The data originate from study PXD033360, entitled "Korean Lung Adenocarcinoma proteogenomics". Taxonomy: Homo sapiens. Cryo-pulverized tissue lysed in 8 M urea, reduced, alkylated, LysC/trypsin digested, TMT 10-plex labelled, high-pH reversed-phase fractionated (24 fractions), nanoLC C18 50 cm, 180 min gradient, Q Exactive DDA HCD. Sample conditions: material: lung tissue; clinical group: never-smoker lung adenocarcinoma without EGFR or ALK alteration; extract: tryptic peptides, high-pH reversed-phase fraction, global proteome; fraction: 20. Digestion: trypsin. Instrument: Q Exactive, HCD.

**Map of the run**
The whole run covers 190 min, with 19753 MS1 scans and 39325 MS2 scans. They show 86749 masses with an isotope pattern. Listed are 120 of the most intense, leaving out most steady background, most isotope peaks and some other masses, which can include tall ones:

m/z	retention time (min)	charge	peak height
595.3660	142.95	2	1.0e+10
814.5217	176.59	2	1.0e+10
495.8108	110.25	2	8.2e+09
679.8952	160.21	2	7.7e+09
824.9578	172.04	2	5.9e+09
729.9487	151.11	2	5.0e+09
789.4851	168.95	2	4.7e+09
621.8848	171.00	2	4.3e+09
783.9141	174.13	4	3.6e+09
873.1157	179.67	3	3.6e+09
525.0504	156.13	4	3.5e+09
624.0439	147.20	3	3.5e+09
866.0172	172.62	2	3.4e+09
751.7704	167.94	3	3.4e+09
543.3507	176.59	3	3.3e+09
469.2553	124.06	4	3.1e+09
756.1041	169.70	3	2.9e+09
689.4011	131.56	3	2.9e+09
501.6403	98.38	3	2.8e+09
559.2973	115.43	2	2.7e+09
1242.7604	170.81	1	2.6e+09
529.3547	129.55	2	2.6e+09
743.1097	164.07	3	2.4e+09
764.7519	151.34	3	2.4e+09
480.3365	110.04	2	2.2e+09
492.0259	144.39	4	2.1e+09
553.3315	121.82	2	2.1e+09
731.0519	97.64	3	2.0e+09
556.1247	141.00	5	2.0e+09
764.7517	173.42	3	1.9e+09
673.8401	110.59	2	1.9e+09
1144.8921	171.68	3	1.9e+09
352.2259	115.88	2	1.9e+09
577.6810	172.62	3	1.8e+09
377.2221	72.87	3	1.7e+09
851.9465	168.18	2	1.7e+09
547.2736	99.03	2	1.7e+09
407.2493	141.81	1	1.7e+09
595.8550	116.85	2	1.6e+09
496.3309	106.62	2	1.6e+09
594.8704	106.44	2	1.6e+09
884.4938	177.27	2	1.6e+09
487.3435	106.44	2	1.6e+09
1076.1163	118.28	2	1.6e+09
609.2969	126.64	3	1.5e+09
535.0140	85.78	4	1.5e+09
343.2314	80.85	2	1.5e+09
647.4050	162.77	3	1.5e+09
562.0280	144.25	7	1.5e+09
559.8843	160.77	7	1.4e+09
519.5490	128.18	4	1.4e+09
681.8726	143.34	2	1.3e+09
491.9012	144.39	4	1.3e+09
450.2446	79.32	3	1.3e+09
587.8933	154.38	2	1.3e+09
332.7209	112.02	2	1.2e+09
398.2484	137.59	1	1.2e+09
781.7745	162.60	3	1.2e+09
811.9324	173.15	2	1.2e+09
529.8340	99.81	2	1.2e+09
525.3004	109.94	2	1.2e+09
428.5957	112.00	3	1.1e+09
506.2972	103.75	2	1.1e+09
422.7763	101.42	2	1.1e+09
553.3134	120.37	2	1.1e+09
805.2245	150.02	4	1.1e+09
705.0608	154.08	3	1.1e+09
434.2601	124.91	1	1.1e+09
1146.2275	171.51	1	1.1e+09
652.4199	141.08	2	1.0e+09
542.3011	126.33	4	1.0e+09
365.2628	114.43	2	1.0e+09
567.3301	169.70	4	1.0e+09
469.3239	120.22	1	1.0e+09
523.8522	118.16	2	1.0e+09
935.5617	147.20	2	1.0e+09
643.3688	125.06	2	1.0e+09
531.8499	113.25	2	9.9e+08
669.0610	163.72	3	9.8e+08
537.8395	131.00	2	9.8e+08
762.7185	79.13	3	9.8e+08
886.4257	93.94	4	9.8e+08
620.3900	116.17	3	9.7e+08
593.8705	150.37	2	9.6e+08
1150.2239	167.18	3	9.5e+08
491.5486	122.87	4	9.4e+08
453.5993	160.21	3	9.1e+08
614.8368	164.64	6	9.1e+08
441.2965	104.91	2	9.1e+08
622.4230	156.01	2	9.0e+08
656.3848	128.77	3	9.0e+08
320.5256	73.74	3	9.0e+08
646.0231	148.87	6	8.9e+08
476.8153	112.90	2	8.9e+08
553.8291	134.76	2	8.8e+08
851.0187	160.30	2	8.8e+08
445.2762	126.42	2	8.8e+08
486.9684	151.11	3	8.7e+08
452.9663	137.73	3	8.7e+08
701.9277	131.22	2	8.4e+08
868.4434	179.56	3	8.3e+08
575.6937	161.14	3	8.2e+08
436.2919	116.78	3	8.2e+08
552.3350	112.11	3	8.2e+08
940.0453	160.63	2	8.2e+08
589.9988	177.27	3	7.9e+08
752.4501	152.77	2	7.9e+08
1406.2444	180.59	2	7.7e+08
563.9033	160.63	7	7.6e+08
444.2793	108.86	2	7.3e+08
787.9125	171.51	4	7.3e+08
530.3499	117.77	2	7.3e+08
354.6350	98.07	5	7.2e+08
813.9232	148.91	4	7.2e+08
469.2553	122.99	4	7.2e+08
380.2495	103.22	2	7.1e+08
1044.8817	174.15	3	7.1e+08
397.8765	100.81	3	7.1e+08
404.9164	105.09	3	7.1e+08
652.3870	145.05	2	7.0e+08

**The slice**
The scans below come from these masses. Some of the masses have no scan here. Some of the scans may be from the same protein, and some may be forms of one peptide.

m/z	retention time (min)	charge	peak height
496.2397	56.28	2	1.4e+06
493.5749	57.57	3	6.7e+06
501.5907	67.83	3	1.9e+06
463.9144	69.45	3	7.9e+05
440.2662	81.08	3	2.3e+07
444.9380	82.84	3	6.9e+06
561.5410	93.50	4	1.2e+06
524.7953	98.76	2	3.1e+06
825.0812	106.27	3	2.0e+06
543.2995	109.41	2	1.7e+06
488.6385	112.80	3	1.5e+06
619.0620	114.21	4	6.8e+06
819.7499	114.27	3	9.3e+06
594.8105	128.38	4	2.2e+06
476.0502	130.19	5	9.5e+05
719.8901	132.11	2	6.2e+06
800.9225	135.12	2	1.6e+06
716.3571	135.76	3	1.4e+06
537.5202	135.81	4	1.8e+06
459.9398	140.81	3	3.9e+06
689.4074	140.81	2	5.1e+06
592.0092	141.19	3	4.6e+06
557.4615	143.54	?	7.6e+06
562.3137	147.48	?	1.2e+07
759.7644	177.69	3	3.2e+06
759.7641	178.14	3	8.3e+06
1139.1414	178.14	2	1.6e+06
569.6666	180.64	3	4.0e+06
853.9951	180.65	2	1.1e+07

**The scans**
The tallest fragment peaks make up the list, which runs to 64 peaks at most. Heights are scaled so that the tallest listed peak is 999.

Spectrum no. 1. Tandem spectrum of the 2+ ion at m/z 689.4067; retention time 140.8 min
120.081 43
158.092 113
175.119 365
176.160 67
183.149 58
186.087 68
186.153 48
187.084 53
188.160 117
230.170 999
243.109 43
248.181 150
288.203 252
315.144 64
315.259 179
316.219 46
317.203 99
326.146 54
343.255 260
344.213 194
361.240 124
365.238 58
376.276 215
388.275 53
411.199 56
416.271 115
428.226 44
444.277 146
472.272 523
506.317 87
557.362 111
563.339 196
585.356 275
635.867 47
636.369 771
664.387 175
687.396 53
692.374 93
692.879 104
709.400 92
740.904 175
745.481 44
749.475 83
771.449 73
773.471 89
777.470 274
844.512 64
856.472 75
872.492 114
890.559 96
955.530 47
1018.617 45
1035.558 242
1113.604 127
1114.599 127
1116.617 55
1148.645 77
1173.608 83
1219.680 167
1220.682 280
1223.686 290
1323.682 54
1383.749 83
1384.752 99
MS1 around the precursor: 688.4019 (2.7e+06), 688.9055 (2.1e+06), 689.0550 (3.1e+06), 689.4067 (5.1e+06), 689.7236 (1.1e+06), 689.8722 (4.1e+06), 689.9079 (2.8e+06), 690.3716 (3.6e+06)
Best candidate: [TMT6plex]-LYTGLIQGQR
Reliability: high
Runners-up: none
From: Methylmalonic aciduria type A protein, mitochondrial (MMAA, Q8IVH4)
Annotated peaks: 175.12 (y1+); 771.45 (y7+); 872.49 (y8+); 1035.56 (y9+); 343.26 (b1+); 506.32 (b2+); 664.39 (b4+); 777.47 (b5+); 890.56 (b6+); 1018.62 (b7+); 158.09 (y1-NH3+); 315.26 (a1+); 749.48 (a5+); 230.17 (whole tag)

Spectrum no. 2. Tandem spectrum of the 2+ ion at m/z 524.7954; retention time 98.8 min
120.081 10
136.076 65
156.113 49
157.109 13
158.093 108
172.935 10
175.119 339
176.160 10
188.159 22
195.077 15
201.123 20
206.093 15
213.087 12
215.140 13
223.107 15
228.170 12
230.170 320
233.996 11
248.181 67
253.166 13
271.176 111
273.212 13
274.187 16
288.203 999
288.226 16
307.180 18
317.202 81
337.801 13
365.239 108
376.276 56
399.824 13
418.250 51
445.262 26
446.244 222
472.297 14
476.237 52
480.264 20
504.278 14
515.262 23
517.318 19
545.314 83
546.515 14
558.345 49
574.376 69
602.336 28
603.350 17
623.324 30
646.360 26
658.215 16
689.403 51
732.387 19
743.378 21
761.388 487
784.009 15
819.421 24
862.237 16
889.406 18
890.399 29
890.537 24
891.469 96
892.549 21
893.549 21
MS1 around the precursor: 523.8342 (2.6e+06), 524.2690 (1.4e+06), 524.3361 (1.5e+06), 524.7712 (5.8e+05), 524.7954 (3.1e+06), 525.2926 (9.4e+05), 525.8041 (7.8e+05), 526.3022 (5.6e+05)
Best candidate: [TMT6plex]-SEVTDLR
Reliability: high
Runners-up: none
From: Keratin, type I cytoskeletal 19 (KRT19, P08727) (or a close relative)
Annotated peaks: 175.12 (y1+); 288.20 (y2+); 504.28 (y4+); 603.35 (y5+); 732.39 (y6+); 317.20 (b1+); 446.24 (b2+); 545.31 (b3+); 646.36 (b4+); 761.39 (b5+); 157.11 (y1-H2O+); 158.09 (y1-NH3+); 271.18 (y2-NH3+); 743.38 (b5-H2O+); 418.25 (a2+); 517.32 (a3+); 201.12 (int. VT); 230.17 (whole tag)

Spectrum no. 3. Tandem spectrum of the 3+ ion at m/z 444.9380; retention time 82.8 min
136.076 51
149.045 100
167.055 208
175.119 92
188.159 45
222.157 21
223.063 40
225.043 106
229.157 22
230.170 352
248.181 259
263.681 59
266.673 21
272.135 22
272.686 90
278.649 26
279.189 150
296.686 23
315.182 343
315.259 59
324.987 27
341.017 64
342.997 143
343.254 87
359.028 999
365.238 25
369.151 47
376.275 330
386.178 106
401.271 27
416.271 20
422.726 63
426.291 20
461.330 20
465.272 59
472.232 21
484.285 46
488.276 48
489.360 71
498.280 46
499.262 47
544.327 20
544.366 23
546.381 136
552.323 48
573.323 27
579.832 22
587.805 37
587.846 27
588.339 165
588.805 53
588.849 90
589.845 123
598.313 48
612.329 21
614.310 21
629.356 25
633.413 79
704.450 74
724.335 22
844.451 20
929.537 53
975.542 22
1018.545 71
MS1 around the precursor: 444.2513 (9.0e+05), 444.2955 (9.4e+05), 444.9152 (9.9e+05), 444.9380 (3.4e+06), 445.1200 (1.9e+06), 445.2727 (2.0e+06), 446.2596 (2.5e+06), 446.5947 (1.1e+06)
Best candidate: [TMT6plex]-GR[Methyl]GDASGLK[TMT6plex]
Reliability: fairly high
Runners-up: none
From: Mitochondrial import receptor subunit TOM70 (TOMM70, O94826)
Annotated peaks: 376.28 (y1+); 489.36 (y2+); 546.38 (y3+); 633.41 (y4+); 704.45 (y5+); 229.16 (b2++); 629.36 (b4+); 315.18 (b4++); 844.45 (b7+); 422.73 (b7++); 612.33 (b4-NH3+); 230.17 (whole tag)

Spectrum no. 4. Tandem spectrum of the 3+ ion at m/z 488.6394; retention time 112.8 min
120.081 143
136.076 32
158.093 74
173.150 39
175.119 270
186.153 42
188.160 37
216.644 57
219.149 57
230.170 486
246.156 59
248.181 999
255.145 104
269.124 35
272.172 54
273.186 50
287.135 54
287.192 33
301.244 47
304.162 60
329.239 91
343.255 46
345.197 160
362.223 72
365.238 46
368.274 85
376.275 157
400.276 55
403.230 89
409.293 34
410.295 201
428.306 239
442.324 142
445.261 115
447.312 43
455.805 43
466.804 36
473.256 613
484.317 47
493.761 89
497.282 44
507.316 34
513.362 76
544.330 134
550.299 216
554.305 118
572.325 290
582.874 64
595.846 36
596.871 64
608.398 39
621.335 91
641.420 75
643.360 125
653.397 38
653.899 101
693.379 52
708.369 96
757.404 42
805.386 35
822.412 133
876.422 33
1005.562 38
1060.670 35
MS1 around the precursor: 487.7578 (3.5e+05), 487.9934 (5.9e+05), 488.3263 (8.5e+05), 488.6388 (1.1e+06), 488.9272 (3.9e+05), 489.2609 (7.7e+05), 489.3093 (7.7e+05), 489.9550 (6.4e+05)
Best candidate: [TMT6plex]-VLAQLRGPQPR
Reliability: high
Runners-up: none
From: Seizure 6-like protein 2 (SEZ6L2, Q6UXD5)
Annotated peaks: 175.12 (y1+); 272.17 (y2+); 497.28 (y4+); 554.31 (y5+); 329.24 (b1+); 442.32 (b2+); 513.36 (b3+); 641.42 (b4+); 455.81 (b6++); 484.32 (b7++); 596.87 (b9++); 158.09 (y1-NH3+); 255.15 (y2-NH3+); 693.38 (y6-NH3+); 1005.56 (y9-NH3+); 301.24 (a1+); 230.17 (whole tag)

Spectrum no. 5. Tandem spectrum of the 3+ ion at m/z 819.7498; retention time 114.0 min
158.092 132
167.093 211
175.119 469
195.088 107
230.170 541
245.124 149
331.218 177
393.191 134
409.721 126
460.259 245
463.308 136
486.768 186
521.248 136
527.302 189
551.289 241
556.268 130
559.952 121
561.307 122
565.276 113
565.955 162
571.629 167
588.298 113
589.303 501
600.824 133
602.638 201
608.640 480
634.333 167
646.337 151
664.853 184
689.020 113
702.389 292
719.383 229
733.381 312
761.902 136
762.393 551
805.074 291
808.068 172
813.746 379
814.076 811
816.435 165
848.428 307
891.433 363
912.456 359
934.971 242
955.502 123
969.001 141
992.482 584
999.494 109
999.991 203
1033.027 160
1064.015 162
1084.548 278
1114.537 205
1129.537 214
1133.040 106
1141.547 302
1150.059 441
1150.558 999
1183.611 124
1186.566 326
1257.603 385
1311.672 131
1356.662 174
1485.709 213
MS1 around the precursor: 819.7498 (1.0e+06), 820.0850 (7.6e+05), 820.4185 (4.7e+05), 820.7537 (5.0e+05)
Best candidate: [TMT6plex]-TEELNREVAGHTEQLQMSR
Reliability: high
Runners-up: none
From: Keratin, type I cytoskeletal 19 (KRT19, P08727) (or a close relative)
Annotated peaks: 175.12 (y1+); 393.19 (y3+); 521.25 (y4+); 634.33 (y5+); 762.39 (y6+); 891.43 (y7+); 992.48 (y8+); 1129.54 (y9+); 565.28 (y9++); 1186.57 (y10+); 1257.60 (y11+); 1356.66 (y12+); 1485.71 (y13+); 934.97 (y16++); 999.49 (y17++); 1064.02 (y18++); 331.22 (b1+); 460.26 (b2+); 589.30 (b3+); 702.39 (b4+); 816.44 (b5+); 486.77 (b6++); 551.29 (b7++); 600.82 (b8++); 664.85 (b10++); 733.38 (b11++); 848.43 (b13++); 912.46 (b14++); 969.00 (b15++); 1033.03 (b16++); 158.09 (y1-NH3+); 245.12 (y2-NH3+); 556.27 (y9-H2O++); 955.50 (b6-NH3+); 1084.55 (b7-NH3+); 1183.61 (b8-NH3+); 1311.67 (b10-NH3+); 561.31 (a3+); 813.75 (precursor-H2O+++); 814.08 (precursor-NH3+++); 167.09 (int. GH-CO); 195.09 (int. GH); 230.17 (whole tag); 999.99 (y17++ isotope)

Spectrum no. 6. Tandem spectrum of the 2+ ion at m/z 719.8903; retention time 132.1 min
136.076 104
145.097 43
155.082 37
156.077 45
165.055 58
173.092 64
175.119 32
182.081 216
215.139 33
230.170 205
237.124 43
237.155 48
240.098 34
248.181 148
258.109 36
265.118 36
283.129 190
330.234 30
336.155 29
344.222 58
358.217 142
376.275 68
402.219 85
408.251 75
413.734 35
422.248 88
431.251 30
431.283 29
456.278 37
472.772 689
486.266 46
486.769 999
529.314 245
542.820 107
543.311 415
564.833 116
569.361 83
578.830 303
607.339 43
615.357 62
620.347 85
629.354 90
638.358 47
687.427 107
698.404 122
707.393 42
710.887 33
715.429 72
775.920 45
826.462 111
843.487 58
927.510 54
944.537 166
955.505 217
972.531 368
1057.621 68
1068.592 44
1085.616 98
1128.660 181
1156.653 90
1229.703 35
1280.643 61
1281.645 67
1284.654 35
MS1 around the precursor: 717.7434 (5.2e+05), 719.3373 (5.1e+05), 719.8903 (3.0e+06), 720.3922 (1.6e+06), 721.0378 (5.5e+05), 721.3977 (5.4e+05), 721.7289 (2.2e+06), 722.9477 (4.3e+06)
Best candidate: [TMT6plex]-SRLEQEIATY
Reliability: high
Runners-up: none
From: Keratin, type I cytoskeletal 19 (KRT19, P08727) (or a close relative)
Annotated peaks: 182.08 (y1+); 283.13 (y2+); 715.43 (b4+); 843.49 (b5+); 422.25 (b5++); 972.53 (b6+); 486.77 (b6++); 1085.62 (b7+); 543.31 (b7++); 1156.65 (b8+); 578.83 (b8++); 629.35 (b9++); 265.12 (y2-H2O+); 336.16 (y3-H2O+); 456.28 (b2-NH3+); 569.36 (b3-NH3+); 698.40 (b4-NH3+); 826.46 (b5-NH3+); 413.73 (b5-NH3++); 955.51 (b6-NH3+); 1068.59 (b7-NH3+); 620.35 (b9-H2O++); 944.54 (a6+); 1057.62 (a7+); 1128.66 (a8+); 710.89 (precursor-H2O++); 145.10 (int. AT-CO); 155.08 (int. AT-H2O); 173.09 (int. AT); 240.10 (int. EQ-H2O); 258.11 (int. EQ); 136.08 (imm(Y)); 230.17 (whole tag)

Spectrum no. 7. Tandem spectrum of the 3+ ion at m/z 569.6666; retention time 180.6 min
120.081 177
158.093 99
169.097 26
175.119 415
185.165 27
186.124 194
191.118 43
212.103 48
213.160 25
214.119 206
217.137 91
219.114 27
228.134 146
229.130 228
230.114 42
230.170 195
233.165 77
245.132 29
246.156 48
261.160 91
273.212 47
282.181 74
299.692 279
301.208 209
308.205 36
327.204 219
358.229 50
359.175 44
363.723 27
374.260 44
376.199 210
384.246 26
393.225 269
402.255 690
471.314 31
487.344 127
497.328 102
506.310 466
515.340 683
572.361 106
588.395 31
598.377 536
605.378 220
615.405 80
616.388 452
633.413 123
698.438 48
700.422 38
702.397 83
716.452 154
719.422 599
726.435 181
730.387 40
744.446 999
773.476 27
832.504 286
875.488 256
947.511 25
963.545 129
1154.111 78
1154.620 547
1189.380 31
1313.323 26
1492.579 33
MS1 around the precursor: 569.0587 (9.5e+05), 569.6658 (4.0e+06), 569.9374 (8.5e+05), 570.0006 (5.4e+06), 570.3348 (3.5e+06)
Best candidate: [TMT6plex]-ATLTQMLNVIFAR
Reliability: high
Runners-up: none
From: Brefeldin A-inhibited guanine nucleotide-exchange protein 1 (ARFGEF1, Q9Y6D6)
Annotated peaks: 175.12 (y1+); 246.16 (y2+); 393.23 (y3+); 506.31 (y4+); 605.38 (y5+); 719.42 (y6+); 832.50 (y7+); 963.55 (y8+); 301.21 (b1+); 402.26 (b2+); 515.34 (b3+); 616.39 (b4+); 744.45 (b5+); 875.49 (b6+); 158.09 (y1-NH3+); 229.13 (y2-NH3+); 376.20 (y3-NH3+); 702.40 (y6-NH3+); 384.25 (b2-H2O+); 497.33 (b3-H2O+); 598.38 (b4-H2O+); 726.44 (b5-H2O+); 273.21 (a1+); 374.26 (a2+); 487.34 (a3+); 588.40 (a4+); 716.45 (a5+); 185.17 (int. VI-CO); 186.12 (int. NV-CO); 191.12 (int. FA-CO); 212.10 (int. TQ-H2O); 213.16 (int. VI); 214.12 (int. NV); 217.14 (int. ML-CO); 219.11 (int. FA); 228.13 (int. LN); 230.11 (int. TQ); 233.17 (int. IF-CO); 245.13 (int. ML); 261.16 (int. IF); 327.20 (int. LNV); 359.18 (int. MLN); 120.08 (imm(F)); 230.17 (whole tag)

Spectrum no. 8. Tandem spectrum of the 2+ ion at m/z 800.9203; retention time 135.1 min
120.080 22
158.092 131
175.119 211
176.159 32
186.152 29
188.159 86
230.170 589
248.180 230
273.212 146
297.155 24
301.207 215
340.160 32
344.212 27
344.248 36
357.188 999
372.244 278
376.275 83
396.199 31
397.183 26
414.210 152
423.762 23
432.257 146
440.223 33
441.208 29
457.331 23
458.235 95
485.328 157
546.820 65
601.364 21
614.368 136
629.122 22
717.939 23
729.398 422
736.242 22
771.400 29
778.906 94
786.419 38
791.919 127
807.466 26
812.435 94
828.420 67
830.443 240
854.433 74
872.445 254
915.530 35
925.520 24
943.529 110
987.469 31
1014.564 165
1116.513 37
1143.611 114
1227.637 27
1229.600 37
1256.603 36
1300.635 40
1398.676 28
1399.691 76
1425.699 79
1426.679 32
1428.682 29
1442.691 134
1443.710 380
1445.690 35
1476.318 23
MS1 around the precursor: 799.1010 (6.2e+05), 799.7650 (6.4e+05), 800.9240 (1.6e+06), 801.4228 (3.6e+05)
Best candidate: [TMT6plex]-AALEDTLAETE[Dehydrated]AR
Reliability: fairly high
Runners-up: none
From: Keratin, type I cytoskeletal 19 (KRT19, P08727) (or a close relative)
Annotated peaks: 175.12 (y1+); 357.19 (y3+); 458.24 (y4+); 771.40 (y7+); 872.45 (y8+); 987.47 (y9+); 1116.51 (y10+); 1229.60 (y11+); 1300.64 (y12+); 301.21 (b1+); 372.24 (b2+); 485.33 (b3+); 614.37 (b4+); 729.40 (b5+); 830.44 (b6+); 943.53 (b7+); 1014.56 (b8+); 1143.61 (b9+); 158.09 (y1-NH3+); 340.16 (y3-NH3+); 440.22 (y4-H2O+); 441.21 (y4-NH3+); 854.43 (y8-H2O+); 812.44 (b6-H2O+); 925.52 (b7-H2O+); 273.21 (a1+); 344.25 (a2+); 457.33 (a3+); 915.53 (a7+); 791.92 (precursor-H2O++); 230.17 (whole tag)

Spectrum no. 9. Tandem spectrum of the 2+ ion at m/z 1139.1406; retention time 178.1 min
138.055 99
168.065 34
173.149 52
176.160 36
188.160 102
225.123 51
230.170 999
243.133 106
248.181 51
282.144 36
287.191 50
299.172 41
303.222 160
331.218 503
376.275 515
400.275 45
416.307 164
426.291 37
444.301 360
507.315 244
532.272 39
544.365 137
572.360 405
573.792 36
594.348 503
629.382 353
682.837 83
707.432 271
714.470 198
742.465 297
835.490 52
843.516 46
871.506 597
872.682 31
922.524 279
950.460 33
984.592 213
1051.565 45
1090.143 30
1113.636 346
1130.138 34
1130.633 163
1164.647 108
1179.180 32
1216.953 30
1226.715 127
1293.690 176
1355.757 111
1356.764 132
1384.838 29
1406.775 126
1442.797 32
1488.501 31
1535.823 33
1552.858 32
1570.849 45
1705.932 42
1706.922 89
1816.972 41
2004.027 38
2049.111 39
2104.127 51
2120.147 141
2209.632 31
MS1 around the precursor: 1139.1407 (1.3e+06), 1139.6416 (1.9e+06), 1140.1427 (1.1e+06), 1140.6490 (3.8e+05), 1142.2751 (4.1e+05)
Best candidate: [TMT6plex]-TLQGLEIELQ[Deamidated]SQLSMK[TMT6plex]
Reliability: fairly high
Runners-up: [TMT6plex]-TIQGLEIELQ[Deamidated]SQLSMK[TMT6plex] (very low)
From: Keratin, type I cytoskeletal 19 (KRT19, P08727) (or a close relative)
Annotated peaks under the best match: 376.28 (y1+); 507.32 (y2+); 594.35 (y3+); 707.43 (y4+); 835.49 (y5+); 922.52 (y6+); 1051.57 (y7+); 1164.65 (y8+); 1293.69 (y9+); 1406.78 (y10+); 1535.82 (y11+); 1705.93 (y13+); 331.22 (b1+); 444.30 (b2+); 572.36 (b3+); 629.38 (b4+); 742.47 (b5+); 871.51 (b6+); 984.59 (b7+); 1113.64 (b8+); 1226.72 (b9+); 1355.76 (b10+); 1442.80 (b11+); 1570.85 (b12+); 426.29 (b2-H2O+); 303.22 (a1+); 416.31 (a2+); 544.37 (a3+); 714.47 (a5+); 843.52 (a6+); 1130.14 (precursor-H2O++); 1130.63 (precursor-NH3++); 225.12 (int. LE-H2O); 243.13 (int. LE); 299.17 (int. LQG); 230.17 (whole tag); 1356.76 (b10+ isotope)

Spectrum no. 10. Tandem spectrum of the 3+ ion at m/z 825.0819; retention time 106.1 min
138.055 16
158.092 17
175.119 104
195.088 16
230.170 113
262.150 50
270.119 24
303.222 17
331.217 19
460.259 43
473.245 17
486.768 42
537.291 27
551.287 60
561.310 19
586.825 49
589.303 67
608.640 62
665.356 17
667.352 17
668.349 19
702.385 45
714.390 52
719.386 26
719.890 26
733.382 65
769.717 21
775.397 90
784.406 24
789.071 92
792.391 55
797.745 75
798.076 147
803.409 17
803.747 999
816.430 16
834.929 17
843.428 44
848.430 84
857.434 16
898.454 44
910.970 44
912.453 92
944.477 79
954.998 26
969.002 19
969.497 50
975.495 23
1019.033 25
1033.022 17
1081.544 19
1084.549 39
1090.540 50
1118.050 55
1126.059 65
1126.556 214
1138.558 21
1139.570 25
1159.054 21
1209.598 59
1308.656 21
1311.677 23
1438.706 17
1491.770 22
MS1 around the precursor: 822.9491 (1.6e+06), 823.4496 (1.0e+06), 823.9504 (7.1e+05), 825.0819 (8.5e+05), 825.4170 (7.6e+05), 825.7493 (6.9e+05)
Against scan 5, the neutral mass is about 16.00 Da heavier. Recurring here: that scan's b6++, b7++, b11++, b13++, b14++, b15++, b16++ and y1+.
Best candidate: [TMT6plex]-TEELNREVAGHTEQLQM[Oxidation]SR
Reliability: high
Runners-up: none
From: Keratin, type I cytoskeletal 19 (KRT19, P08727) (or a close relative)
Annotated peaks: 175.12 (y1+); 262.15 (y2+); 331.22 (b1+); 460.26 (b2+); 589.30 (b3+); 702.39 (b4+); 816.43 (b5+); 486.77 (b6++); 551.29 (b7++); 733.38 (b11++); 848.43 (b13++); 912.45 (b14++); 969.00 (b15++); 1033.02 (b16++); 158.09 (y1-NH3+); 473.25 (y4-CH4SO+); 714.39 (y6-CH4SO+); 843.43 (y7-CH4SO+); 944.48 (y8-CH4SO+); 1138.56 (y10-CH4SO+); 1209.60 (y11-CH4SO+); 1308.66 (y12-CH4SO+); 1084.55 (b7-NH3+); 1311.68 (b10-NH3+); 775.40 (b12-NH3++); 303.22 (a1+); 561.31 (a3+); 803.75 (precursor-CH4SO+++); 230.17 (whole tag); 1139.57 (y10-CH4SO+ isotope)

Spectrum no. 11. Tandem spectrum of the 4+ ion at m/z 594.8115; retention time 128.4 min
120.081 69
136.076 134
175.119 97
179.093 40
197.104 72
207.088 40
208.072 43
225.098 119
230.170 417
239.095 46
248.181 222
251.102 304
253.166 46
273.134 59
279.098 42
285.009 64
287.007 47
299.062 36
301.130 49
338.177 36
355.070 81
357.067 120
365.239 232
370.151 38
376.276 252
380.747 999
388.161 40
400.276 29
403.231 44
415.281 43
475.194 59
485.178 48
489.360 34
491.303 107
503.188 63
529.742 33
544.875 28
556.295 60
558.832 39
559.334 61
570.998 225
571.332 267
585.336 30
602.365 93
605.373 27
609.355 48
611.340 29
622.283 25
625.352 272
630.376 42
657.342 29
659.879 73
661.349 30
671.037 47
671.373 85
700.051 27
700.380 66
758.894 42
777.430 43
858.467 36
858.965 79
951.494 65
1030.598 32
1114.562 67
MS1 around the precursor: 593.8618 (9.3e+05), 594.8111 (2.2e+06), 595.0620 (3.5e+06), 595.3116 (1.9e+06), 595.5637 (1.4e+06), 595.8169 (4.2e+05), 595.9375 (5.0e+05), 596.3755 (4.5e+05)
Best candidate: [TMT6plex]-DYSHYYTTIQDLRDK[TMT6plex]
Reliability: fairly high
Runners-up: none
From: Keratin, type I cytoskeletal 19 (KRT19, P08727) (or a close relative)
Annotated peaks: 376.28 (y1+); 491.30 (y2+); 380.75 (y4++); 558.83 (y7++); 609.36 (y8++); 659.88 (y9++); 529.74 (b6++); 630.38 (y3-NH3+); 370.15 (int. YSH-H2O); 388.16 (int. YSH); 136.08 (imm(Y)); 230.17 (whole tag)

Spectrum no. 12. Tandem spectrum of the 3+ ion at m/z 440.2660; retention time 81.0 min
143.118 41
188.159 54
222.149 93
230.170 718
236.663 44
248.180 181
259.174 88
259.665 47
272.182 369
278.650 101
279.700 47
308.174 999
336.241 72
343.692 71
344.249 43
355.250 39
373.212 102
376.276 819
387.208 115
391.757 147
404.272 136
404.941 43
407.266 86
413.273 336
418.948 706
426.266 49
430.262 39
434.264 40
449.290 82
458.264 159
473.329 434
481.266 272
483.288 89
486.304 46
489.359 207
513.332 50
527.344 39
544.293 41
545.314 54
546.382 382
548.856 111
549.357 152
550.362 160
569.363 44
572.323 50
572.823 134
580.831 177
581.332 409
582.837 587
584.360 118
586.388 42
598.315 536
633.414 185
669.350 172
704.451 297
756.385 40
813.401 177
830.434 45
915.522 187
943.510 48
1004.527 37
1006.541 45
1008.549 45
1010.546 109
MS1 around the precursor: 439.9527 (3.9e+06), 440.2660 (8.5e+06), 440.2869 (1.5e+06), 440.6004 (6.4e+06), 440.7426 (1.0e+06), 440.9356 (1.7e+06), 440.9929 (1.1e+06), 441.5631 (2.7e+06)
Against scan 3, the neutral mass is about 14.02 Da lighter. The peaks in common include that scan's y1+, y2+, y3+, y4+ and y5+. Moved by the same mass, divided by the ion's charge: scan 3's b2++ to 222.15, b4++ to 308.17, b7+ to 830.43.
Best candidate: [TMT6plex]-GRGDASGLK[TMT6plex]
Reliability: high
Runners-up: none
From: Mitochondrial import receptor subunit TOM70 (TOMM70, O94826)
Annotated peaks: 376.28 (y1+); 489.36 (y2+); 546.38 (y3+); 633.41 (y4+); 704.45 (y5+); 222.15 (b2++); 308.17 (b4++); 343.69 (b5++); 387.21 (b6++); 830.43 (b7+); 943.51 (b8+); 426.27 (b2-NH3+); 483.29 (b3-NH3+); 598.32 (b4-NH3+); 669.35 (b5-NH3+); 756.39 (b6-NH3+); 813.40 (b7-NH3+); 915.52 (a8+); 434.26 (precursor-H2O+++); 230.17 (whole tag)

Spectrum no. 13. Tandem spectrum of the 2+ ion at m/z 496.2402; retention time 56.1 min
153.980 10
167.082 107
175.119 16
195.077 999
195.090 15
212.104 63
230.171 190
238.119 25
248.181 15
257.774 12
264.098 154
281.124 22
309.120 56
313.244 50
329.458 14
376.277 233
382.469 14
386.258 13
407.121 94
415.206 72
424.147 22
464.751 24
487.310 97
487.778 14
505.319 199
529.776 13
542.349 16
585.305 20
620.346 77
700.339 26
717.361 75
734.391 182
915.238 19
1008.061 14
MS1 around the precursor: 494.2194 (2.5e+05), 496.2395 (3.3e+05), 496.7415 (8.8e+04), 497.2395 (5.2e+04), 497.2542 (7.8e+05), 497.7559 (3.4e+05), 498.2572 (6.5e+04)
Best candidate: none found

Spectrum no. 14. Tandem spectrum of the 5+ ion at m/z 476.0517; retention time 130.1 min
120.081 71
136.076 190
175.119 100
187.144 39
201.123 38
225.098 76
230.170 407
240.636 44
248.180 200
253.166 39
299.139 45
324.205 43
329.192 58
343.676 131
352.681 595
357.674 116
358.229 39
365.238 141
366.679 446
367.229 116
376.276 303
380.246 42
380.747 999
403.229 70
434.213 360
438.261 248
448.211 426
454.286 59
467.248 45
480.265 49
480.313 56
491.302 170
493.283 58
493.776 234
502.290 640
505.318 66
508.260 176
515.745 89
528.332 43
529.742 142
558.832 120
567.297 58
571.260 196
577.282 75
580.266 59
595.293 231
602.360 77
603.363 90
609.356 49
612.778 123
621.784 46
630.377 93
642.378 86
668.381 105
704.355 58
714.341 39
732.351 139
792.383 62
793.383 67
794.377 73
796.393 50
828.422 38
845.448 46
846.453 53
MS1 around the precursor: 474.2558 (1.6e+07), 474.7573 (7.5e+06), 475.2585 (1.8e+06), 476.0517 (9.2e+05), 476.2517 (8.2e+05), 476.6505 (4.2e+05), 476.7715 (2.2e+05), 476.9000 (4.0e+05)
The same neutral mass as scan 11, at another charge, but 2 min later. The peaks in common include scan 11's b6++, y1+, y2+, y4++, y7++ and y8++.
Best candidate: [TMT6plex]-DYSHYYTTIQDLRDK[TMT6plex]
Reliability: high
Runners-up: none
From: Keratin, type I cytoskeletal 19 (KRT19, P08727) (or a close relative)
Annotated peaks: 376.28 (y1+); 491.30 (y2+); 324.21 (y3++); 380.75 (y4++); 438.26 (y5++); 502.29 (y6++); 558.83 (y7++); 609.36 (y8++); 508.26 (b2+); 595.29 (b3+); 732.35 (b4+); 366.68 (b4++); 448.21 (b5++); 529.74 (b6++); 580.27 (b7++); 630.38 (y3-NH3+); 493.28 (y6-H2O++); 493.78 (y6-NH3++); 577.28 (b3-H2O+); 714.34 (b4-H2O+); 357.67 (b4-H2O++); 571.26 (b7-H2O++); 621.78 (b8-H2O++); 480.27 (a2+); 567.30 (a3+); 704.36 (a4+); 225.10 (int. SH); 136.08 (imm(Y)); 230.17 (whole tag)

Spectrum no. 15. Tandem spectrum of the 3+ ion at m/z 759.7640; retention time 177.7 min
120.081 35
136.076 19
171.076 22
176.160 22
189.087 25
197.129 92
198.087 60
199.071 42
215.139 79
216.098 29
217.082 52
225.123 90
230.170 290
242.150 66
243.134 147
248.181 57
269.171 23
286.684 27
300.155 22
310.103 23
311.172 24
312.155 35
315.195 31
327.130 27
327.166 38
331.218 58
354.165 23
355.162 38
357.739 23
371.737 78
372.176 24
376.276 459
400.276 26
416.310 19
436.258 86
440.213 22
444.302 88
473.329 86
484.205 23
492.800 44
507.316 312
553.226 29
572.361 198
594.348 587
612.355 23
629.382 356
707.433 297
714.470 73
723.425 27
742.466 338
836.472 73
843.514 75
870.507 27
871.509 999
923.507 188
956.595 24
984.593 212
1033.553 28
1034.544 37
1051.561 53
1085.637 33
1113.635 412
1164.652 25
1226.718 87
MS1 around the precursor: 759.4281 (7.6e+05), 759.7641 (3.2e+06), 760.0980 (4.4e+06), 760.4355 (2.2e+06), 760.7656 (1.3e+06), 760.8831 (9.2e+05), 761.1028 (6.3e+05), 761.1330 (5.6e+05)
Same neutral mass as scan 9, in a different charge state and at about the same time. A modification may sit on another residue here, which would move the fragments between the two sites. The peaks in common include scan 9's b8+, b9+, y1+, y2+, y3+, y4+, y7+ and y8+.
Best candidate: [TMT6plex]-TLQGLEIELQSQ[Deamidated]LSMK[TMT6plex]
Reliability: fairly high
Runners-up: [TMT6plex]-TIQGLEIELQSQ[Deamidated]LSMK[TMT6plex] (very low)
From: Keratin, type I cytoskeletal 19 (KRT19, P08727) (or a close relative)
Annotated peaks under the best match: 376.28 (y1+); 507.32 (y2+); 594.35 (y3+); 707.43 (y4+); 836.47 (y5+); 923.51 (y6+); 1051.56 (y7+); 1164.65 (y8+); 331.22 (b1+); 444.30 (b2+); 572.36 (b3+); 629.38 (b4+); 742.47 (b5+); 871.51 (b6+); 984.59 (b7+); 1113.64 (b8+); 1226.72 (b9+); 1033.55 (y7-H2O+); 1034.54 (y7-NH3+); 612.36 (b4-NH3+); 416.31 (a2+); 714.47 (a5+); 843.51 (a6+); 956.60 (a7+); 1085.64 (a8+); 189.09 (int. SQ[Deamidated]-CO); 198.09 (int. QS-H2O); 199.07 (int. SQ[Deamidated]-H2O); 215.14 (int. LE-CO); 216.10 (int. QS); 217.08 (int. SQ[Deamidated]); 225.12 (int. LE-H2O); 242.15 (int. LQ); 243.13 (int. LE); 300.16 (int. GLE); 354.17 (int. EIE-H2O); 372.18 (int. EIE); 230.17 (whole tag)

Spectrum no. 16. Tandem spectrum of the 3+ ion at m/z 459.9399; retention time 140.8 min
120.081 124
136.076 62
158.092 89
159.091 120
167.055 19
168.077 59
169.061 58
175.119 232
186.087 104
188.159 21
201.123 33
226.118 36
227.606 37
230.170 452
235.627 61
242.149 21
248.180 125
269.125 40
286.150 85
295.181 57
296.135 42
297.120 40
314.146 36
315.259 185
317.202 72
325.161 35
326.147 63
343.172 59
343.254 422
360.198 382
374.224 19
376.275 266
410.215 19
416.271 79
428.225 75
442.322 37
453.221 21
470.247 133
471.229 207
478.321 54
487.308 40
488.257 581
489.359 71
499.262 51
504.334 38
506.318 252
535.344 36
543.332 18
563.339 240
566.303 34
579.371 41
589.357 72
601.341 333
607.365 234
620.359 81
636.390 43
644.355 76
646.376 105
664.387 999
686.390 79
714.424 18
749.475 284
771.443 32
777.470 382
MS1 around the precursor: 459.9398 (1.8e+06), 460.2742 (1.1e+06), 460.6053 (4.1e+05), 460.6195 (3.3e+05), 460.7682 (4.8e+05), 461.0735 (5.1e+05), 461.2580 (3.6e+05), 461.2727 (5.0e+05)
Same neutral mass as scan 1, in a different charge state and at about the same time. Recurring here: that scan's b1+, b2+, b4+, b5+, y1+ and y7+.
Best candidate: [TMT6plex]-LYTGLIQGQR
Reliability: high
Runners-up: none
From: Methylmalonic aciduria type A protein, mitochondrial (MMAA, Q8IVH4)
Annotated peaks: 175.12 (y1+); 360.20 (y3+); 488.26 (y4+); 601.34 (y5+); 714.42 (y6+); 771.44 (y7+); 343.25 (b1+); 506.32 (b2+); 607.37 (b3+); 664.39 (b4+); 777.47 (b5+); 158.09 (y1-NH3+); 286.15 (y2-NH3+); 343.17 (y3-NH3+); 470.25 (y4-H2O+); 471.23 (y4-NH3+); 589.36 (b3-H2O+); 646.38 (b4-H2O+); 315.26 (a1+); 478.32 (a2+); 579.37 (a3+); 636.39 (a4+); 749.48 (a5+); 186.09 (int. QG); 242.15 (int. IQ); 314.15 (int. QGQ); 136.08 (imm(Y)); 230.17 (whole tag)

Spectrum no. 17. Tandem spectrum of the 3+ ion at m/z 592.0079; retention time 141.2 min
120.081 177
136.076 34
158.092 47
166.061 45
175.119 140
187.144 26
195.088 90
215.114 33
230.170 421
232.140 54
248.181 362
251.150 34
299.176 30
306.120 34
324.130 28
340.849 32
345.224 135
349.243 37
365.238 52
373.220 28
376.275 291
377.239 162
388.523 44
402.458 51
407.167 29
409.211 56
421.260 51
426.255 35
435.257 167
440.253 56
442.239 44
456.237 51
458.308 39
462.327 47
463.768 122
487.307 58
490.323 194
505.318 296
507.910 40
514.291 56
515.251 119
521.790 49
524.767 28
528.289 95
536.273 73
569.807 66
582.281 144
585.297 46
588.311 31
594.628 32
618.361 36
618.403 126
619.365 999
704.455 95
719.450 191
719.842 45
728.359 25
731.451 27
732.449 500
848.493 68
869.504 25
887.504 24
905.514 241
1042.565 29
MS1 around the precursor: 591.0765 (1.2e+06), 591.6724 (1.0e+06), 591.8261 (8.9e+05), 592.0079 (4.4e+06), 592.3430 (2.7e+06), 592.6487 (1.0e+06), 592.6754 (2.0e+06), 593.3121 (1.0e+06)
Best candidate: [TMT6plex]-FLEIHGETIEK[TMT6plex]
Reliability: high
Runners-up: none
From: Ganglioside-induced differentiation-associated protein 2 (GDAP2, Q9NXN4)
Annotated peaks: 376.28 (y1+); 505.32 (y2+); 618.40 (y3+); 719.45 (y4+); 848.49 (y5+); 905.51 (y6+); 1042.57 (y7+); 521.79 (y7++); 377.24 (b1+); 490.32 (b2+); 619.37 (b3+); 732.45 (b4+); 869.50 (b5+); 435.26 (b5++); 463.77 (b6++); 528.29 (b7++); 487.31 (y2-H2O+); 887.50 (y6-H2O+); 426.26 (b5-H2O++); 569.81 (b8-H2O++); 349.24 (a1+); 462.33 (a2+); 704.46 (a4+); 195.09 (int. HG); 251.15 (int. IH); 306.12 (int. HGE-H2O); 324.13 (int. HGE); 120.08 (imm(F)); 230.17 (whole tag)

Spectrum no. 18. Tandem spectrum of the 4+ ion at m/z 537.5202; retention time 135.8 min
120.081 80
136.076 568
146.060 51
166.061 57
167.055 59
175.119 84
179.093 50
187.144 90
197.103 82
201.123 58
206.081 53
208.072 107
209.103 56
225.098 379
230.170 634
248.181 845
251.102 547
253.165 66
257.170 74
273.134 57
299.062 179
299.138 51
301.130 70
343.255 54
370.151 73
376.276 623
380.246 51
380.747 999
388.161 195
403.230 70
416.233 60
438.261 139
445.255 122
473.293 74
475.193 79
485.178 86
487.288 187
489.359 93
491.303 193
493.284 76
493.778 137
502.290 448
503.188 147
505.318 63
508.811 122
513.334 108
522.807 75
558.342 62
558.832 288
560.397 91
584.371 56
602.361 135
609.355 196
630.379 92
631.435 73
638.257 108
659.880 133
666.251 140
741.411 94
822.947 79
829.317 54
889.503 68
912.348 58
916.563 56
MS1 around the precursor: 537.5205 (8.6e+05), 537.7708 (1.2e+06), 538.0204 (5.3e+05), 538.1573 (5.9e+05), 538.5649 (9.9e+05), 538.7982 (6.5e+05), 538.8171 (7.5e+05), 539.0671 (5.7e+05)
Compared with scan 11, this peptide measures about 229.17 Da lighter. Recurring here: scan 11's y1+, y2+, y4++, y7++, y8++ and y9++.
Best candidate: DYSHYYTTIQDLRDK[TMT6plex]
Reliability: high
Runners-up: none
From: Keratin, type I cytoskeletal 19 (KRT19, P08727) (or a close relative)
Annotated peaks: 376.28 (y1+); 491.30 (y2+); 380.75 (y4++); 438.26 (y5++); 502.29 (y6++); 558.83 (y7++); 609.36 (y8++); 659.88 (y9++); 741.41 (y10++); 822.95 (y11++); 503.19 (b4+); 666.25 (b5+); 829.32 (b6+); 473.29 (y2-H2O+); 630.38 (y3-NH3+); 493.28 (y6-H2O++); 493.78 (y6-NH3++); 485.18 (b4-H2O+); 912.35 (b7-H2O+); 251.10 (a2+); 475.19 (a4+); 638.26 (a5+); 197.10 (int. SH-CO); 225.10 (int. SH); 273.13 (int. HY-CO); 301.13 (int. HY); 370.15 (int. YSH-H2O); 388.16 (int. YSH); 136.08 (imm(Y)); 230.17 (whole tag)

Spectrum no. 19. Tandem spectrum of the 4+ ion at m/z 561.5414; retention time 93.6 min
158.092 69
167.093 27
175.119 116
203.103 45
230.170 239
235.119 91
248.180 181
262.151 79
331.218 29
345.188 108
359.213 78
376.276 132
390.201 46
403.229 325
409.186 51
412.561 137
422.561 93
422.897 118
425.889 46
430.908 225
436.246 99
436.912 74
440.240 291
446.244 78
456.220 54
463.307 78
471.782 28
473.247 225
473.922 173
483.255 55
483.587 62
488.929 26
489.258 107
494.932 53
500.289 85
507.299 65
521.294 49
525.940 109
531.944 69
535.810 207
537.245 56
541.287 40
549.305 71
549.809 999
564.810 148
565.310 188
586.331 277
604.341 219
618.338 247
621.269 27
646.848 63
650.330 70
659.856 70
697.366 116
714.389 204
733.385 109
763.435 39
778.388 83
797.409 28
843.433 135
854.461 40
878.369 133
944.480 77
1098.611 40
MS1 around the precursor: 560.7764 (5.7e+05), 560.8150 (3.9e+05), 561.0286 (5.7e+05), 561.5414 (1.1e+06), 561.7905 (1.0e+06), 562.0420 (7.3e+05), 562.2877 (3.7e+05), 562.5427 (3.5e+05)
Relative to scan 10, the neutral mass is about 230.09 Da lighter. Shared peaks include that scan's y1+ and y2+. Shifted by that mass, divided by the ion's charge: that scan's b3+ to 359.21 (b1+ here), b7++ to 436.25 (b5++ here), b11++ to 618.34 (b9++ here), b13++ to 733.39 (b11++ here), b14++ to 797.41 (b12++ here).
Best candidate: [TMT6plex]-ELNREVAGHTEQLQM[Oxidation]SR
Reliability: high
Runners-up: none
From: Keratin, type I cytoskeletal 19 (KRT19, P08727) (or a close relative)
Annotated peaks: 175.12 (y1+); 262.15 (y2+); 409.19 (y3+); 537.25 (y4+); 650.33 (y5+); 778.39 (y6+); 359.21 (b1+); 436.25 (b5++); 521.29 (b7++); 1098.61 (b8+); 549.81 (b8++); 618.34 (b9++); 412.56 (b9+++); 446.24 (b10+++); 733.39 (b11++); 489.26 (b11+++); 797.41 (b12++); 531.94 (b12+++); 158.09 (y1-NH3+); 345.19 (y3-CH4SO+); 473.25 (y4-CH4SO+); 586.33 (y5-CH4SO+); 714.39 (y6-CH4SO+); 843.43 (y7-CH4SO+); 944.48 (y8-CH4SO+); 854.46 (b5-NH3+); 659.86 (b10-H2O++); 331.22 (a1+); 230.17 (whole tag)

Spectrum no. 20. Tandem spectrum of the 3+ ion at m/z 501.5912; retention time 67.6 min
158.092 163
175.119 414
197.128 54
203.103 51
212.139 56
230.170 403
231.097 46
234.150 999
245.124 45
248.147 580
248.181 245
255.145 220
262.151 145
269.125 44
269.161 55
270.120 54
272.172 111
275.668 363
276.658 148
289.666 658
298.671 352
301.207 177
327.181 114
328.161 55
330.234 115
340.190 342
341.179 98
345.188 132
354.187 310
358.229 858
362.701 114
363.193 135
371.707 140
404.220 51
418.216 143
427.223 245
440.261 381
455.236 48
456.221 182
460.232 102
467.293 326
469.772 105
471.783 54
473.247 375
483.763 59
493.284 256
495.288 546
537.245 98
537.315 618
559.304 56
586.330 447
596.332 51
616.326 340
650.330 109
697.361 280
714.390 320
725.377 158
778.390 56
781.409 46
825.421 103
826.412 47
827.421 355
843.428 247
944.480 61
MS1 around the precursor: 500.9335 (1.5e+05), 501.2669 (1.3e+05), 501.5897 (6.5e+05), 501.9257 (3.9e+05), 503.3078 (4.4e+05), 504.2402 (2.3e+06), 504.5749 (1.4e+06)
Compared with scan 19, the neutral mass is about 740.38 Da lighter. Shared peaks include that scan's y1+, y2+, y4+, y5+ and y6+. Shifted by that mass, divided by the ion's charge: that scan's b8+ to 358.23 (b2+ here), b9++ to 248.15 (b3++ here), b11++ to 363.19 (b5++ here), b12++ to 427.22 (b6++ here).
Best candidate: [TMT6plex]-AGHTEQLQM[Oxidation]SR
Reliability: high
Runners-up: none
From: Keratin, type I cytoskeletal 19 (KRT19, P08727) (or a close relative)
Annotated peaks: 175.12 (y1+); 262.15 (y2+); 537.25 (y4+); 269.13 (y4++); 650.33 (y5+); 778.39 (y6+); 301.21 (b1+); 358.23 (b2+); 495.29 (b3+); 248.15 (b3++); 596.33 (b4+); 298.67 (b4++); 725.38 (b5+); 363.19 (b5++); 427.22 (b6++); 483.76 (b7++); 158.09 (y1-NH3+); 245.12 (y2-NH3+); 345.19 (y3-CH4SO+); 473.25 (y4-CH4SO+); 586.33 (y5-CH4SO+); 714.39 (y6-CH4SO+); 843.43 (y7-CH4SO+); 944.48 (y8-CH4SO+); 289.67 (b4-H2O++); 354.19 (b5-H2O++); 418.22 (b6-H2O++); 330.23 (a2+); 467.29 (a3+); 203.10 (int. TE-CO); 231.10 (int. TE); 230.17 (whole tag)

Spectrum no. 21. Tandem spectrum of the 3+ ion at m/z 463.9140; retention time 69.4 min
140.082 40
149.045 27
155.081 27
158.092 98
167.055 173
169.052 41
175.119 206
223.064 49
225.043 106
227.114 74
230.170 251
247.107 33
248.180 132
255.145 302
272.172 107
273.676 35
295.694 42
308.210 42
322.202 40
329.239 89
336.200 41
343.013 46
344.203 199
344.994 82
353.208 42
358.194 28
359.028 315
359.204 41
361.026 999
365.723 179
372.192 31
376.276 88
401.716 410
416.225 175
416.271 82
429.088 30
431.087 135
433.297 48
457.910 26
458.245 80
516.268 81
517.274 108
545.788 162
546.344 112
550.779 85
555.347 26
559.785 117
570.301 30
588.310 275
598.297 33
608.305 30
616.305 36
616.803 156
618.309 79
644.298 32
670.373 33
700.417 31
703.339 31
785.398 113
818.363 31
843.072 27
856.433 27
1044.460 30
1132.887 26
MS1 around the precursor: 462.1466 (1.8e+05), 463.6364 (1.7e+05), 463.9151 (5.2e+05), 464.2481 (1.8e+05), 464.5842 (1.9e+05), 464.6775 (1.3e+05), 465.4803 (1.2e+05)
Best candidate: [TMT6plex]-VSRDDATGSPR
Reliability: high
Runners-up: none
From: 3-galactosyl-N-acetylglucosaminide 4-alpha-L-fucosyltransferase FUT3 (FUT3, P21217) (or a close relative)
Annotated peaks: 175.12 (y1+); 272.17 (y2+); 359.20 (y3+); 416.23 (y4+); 517.27 (y5+); 588.31 (y6+); 703.34 (y7+); 818.36 (y8+); 329.24 (b1+); 416.27 (b2+); 344.20 (b4++); 401.72 (b5++); 516.27 (b8++); 559.79 (b9++); 158.09 (y1-NH3+); 255.15 (y2-NH3+); 570.30 (y6-H2O+); 555.35 (b3-NH3+); 670.37 (b4-NH3+); 785.40 (b5-NH3+); 856.43 (b6-NH3+); 550.78 (b9-H2O++); 457.91 (precursor-H2O+++); 230.17 (whole tag)

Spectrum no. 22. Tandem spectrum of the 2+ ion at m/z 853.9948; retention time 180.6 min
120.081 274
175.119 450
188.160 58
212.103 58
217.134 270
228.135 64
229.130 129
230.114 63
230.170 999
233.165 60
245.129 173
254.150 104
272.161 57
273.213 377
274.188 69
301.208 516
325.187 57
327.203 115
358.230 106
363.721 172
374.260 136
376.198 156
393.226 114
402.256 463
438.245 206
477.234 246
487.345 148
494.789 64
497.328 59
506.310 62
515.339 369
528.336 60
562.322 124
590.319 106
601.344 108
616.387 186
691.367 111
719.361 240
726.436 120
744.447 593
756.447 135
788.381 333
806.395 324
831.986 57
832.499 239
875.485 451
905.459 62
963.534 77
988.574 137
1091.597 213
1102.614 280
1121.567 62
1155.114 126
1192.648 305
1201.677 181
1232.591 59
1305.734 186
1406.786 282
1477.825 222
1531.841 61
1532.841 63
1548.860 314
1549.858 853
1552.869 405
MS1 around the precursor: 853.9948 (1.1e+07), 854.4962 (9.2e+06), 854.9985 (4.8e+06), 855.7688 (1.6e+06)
Same neutral mass as scan 7, at another charge and at about the same time. The peaks in common include that scan's b4+, b5+, b6+, y1+, y3+, y4+, y7+ and y8+.
Best candidate: [TMT6plex]-ATLTQMLNVIFAR
Reliability: high
Runners-up: none
From: Brefeldin A-inhibited guanine nucleotide-exchange protein 1 (ARFGEF1, Q9Y6D6)
Annotated peaks: 175.12 (y1+); 393.23 (y3+); 506.31 (y4+); 832.50 (y7+); 963.53 (y8+); 1091.60 (y9+); 1192.65 (y10+); 1305.73 (y11+); 1406.79 (y12+); 301.21 (b1+); 402.26 (b2+); 515.34 (b3+); 616.39 (b4+); 744.45 (b5+); 875.49 (b6+); 988.57 (b7+); 1102.61 (b8+); 1201.68 (b9+); 229.13 (y2-NH3+); 376.20 (y3-NH3+); 497.33 (b3-H2O+); 726.44 (b5-H2O+); 273.21 (a1+); 374.26 (a2+); 487.35 (a3+); 212.10 (int. TQ-H2O); 228.14 (int. LN); 230.11 (int. TQ); 327.20 (int. LNV); 120.08 (imm(F)); 230.17 (whole tag)
Probably co-isolated: [TMT6plex]-SC[Carbamidomethyl]LESVQPFLASILEELM[Oxidation]GPVSSGFSEVR, charge 4, m/z 854.19; its peaks: 274.19 (y2+); 477.23 (b2+); 590.32 (b3+); 719.36 (b4+); 806.40 (b5+); 905.46 (b6+); 1121.57 (y11+)

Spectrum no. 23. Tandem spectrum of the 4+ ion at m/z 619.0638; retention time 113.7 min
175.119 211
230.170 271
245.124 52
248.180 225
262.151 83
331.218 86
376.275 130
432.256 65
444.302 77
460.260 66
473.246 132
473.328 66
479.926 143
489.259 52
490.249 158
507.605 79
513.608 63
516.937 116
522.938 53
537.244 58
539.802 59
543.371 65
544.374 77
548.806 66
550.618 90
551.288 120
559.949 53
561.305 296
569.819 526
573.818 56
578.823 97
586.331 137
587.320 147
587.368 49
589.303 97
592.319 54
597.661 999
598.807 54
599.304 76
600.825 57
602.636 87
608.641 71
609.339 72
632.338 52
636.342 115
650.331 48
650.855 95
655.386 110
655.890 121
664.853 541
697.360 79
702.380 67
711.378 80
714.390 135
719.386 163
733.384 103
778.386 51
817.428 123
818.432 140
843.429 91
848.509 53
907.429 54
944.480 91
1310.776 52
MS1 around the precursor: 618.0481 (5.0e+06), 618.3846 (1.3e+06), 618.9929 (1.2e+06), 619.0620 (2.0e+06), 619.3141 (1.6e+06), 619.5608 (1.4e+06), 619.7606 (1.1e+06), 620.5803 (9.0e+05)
Same neutral mass as scan 10, in a different charge state, but 8 min later. Recurring here: scan 10's b1+, b2+, b3+, b4+, b7++, b11++, y1+ and y2+.
Best candidate: [TMT6plex]-TEELNREVAGHTEQLQM[Oxidation]SR
Reliability: high
Runners-up: none
From: Keratin, type I cytoskeletal 19 (KRT19, P08727) (or a close relative)
Annotated peaks: 175.12 (y1+); 262.15 (y2+); 537.24 (y4+); 650.33 (y5+); 778.39 (y6+); 907.43 (y7+); 331.22 (b1+); 460.26 (b2+); 589.30 (b3+); 702.38 (b4+); 551.29 (b7++); 600.83 (b8++); 636.34 (b9++); 664.85 (b10++); 733.38 (b11++); 489.26 (b11+++); 522.94 (b12+++); 608.64 (b14+++); 245.12 (y2-NH3+); 473.25 (y4-CH4SO+); 586.33 (y5-CH4SO+); 714.39 (y6-CH4SO+); 843.43 (y7-CH4SO+); 944.48 (y8-CH4SO+); 561.31 (a3+); 230.17 (whole tag)

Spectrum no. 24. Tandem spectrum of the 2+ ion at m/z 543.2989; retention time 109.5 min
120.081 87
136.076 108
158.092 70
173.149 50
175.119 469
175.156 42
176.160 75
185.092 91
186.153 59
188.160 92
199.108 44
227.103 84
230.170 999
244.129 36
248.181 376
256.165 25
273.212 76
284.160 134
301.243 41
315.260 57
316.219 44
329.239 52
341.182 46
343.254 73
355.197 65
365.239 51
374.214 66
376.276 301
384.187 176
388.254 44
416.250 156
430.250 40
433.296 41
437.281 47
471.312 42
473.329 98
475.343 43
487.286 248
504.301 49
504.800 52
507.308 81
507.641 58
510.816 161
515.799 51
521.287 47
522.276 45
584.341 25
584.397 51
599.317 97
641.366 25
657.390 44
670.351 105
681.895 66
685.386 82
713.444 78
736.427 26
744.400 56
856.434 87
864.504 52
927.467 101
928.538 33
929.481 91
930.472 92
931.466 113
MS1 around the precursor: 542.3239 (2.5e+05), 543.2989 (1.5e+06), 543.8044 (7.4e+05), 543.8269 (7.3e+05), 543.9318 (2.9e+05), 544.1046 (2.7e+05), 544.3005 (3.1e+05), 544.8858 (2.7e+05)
Best candidate: [TMT6plex]-WAPTPER
Reliability: high
Runners-up: none
From: mRNA (2'-O-methyladenosine-N(6)-)-methyltransferase (PCIF1, Q9H4Z3)
Annotated peaks: 175.12 (y1+); 599.32 (y5+); 670.35 (y6+); 416.25 (b1+); 487.29 (b2+); 584.34 (b3+); 685.39 (b4+); 158.09 (y1-NH3+); 384.19 (y3-NH3+); 388.25 (a1+); 657.39 (a4+); 230.17 (whole tag)
Probably co-isolated: [TMT6plex]-LIQEAAGR, charge 2, m/z 543.83; its peaks: 374.21 (y4+); 584.40 (b3+); 713.44 (b4+); 744.40 (y7+)

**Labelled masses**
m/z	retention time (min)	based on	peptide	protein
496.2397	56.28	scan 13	not assigned	-
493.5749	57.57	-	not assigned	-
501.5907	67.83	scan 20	[TMT6plex]-AGHTEQLQM[Oxidation]SR	KRT19 (or a close relative)
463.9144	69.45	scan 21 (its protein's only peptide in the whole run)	[TMT6plex]-VSRDDATGSPR	FUT3 (or a close relative) (rests on one peptide)
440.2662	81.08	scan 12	[TMT6plex]-GRGDASGLK[TMT6plex]	TOMM70
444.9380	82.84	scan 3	[TMT6plex]-GR[Methyl]GDASGLK[TMT6plex]	TOMM70
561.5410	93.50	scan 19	[TMT6plex]-ELNREVAGHTEQLQM[Oxidation]SR	KRT19 (or a close relative)
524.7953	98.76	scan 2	[TMT6plex]-SEVTDLR	KRT19 (or a close relative)
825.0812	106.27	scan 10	[TMT6plex]-TEELNREVAGHTEQLQM[Oxidation]SR	KRT19 (or a close relative)
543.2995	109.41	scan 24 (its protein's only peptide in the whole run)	[TMT6plex]-WAPTPER	PCIF1 (rests on one peptide)
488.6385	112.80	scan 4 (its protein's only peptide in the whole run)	[TMT6plex]-VLAQLRGPQPR	SEZ6L2 (rests on one peptide)
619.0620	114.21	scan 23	[TMT6plex]-TEELNREVAGHTEQLQM[Oxidation]SR	KRT19 (or a close relative)
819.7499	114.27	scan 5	[TMT6plex]-TEELNREVAGHTEQLQMSR	KRT19 (or a close relative)
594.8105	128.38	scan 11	[TMT6plex]-DYSHYYTTIQDLRDK[TMT6plex]	KRT19 (or a close relative)
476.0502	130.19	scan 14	[TMT6plex]-DYSHYYTTIQDLRDK[TMT6plex]	KRT19 (or a close relative)
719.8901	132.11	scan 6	[TMT6plex]-SRLEQEIATY	KRT19 (or a close relative)
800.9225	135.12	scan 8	[TMT6plex]-AALEDTLAETE[Dehydrated]AR	KRT19 (or a close relative)
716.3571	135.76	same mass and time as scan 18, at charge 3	DYSHYYTTIQDLRDK[TMT6plex]	KRT19 (or a close relative)
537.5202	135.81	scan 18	DYSHYYTTIQDLRDK[TMT6plex]	KRT19 (or a close relative)
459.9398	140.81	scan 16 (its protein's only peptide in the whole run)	[TMT6plex]-LYTGLIQGQR	MMAA (rests on one peptide)
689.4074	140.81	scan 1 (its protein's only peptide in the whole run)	[TMT6plex]-LYTGLIQGQR	MMAA (rests on one peptide)
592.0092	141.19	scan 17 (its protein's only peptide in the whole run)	[TMT6plex]-FLEIHGETIEK[TMT6plex]	GDAP2 (rests on one peptide)
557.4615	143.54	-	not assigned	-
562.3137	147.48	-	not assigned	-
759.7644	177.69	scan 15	[TMT6plex]-TLQGLEIELQSQ[Deamidated]LSMK[TMT6plex]	KRT19 (or a close relative)
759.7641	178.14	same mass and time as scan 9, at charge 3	[TMT6plex]-TLQGLEIELQ[Deamidated]SQLSMK[TMT6plex]	KRT19 (or a close relative)
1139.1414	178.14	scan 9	[TMT6plex]-TLQGLEIELQ[Deamidated]SQLSMK[TMT6plex]	KRT19 (or a close relative)
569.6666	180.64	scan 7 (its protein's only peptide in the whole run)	[TMT6plex]-ATLTQMLNVIFAR	ARFGEF1 (rests on one peptide)
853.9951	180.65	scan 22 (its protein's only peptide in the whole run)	[TMT6plex]-ATLTQMLNVIFAR	ARFGEF1 (rests on one peptide)

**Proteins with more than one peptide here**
- Scans 2, 5, 6, 8, 9, 10, 11, 14, 15, 18, 19, 20 and 23: 8 peptides of Keratin, type I cytoskeletal 19 (KRT19, P08727). These scans cover residues 126-140, 275-300, 302-330 and 371-380 of its 400 residues. 2 of the peptides could also come from a close relative.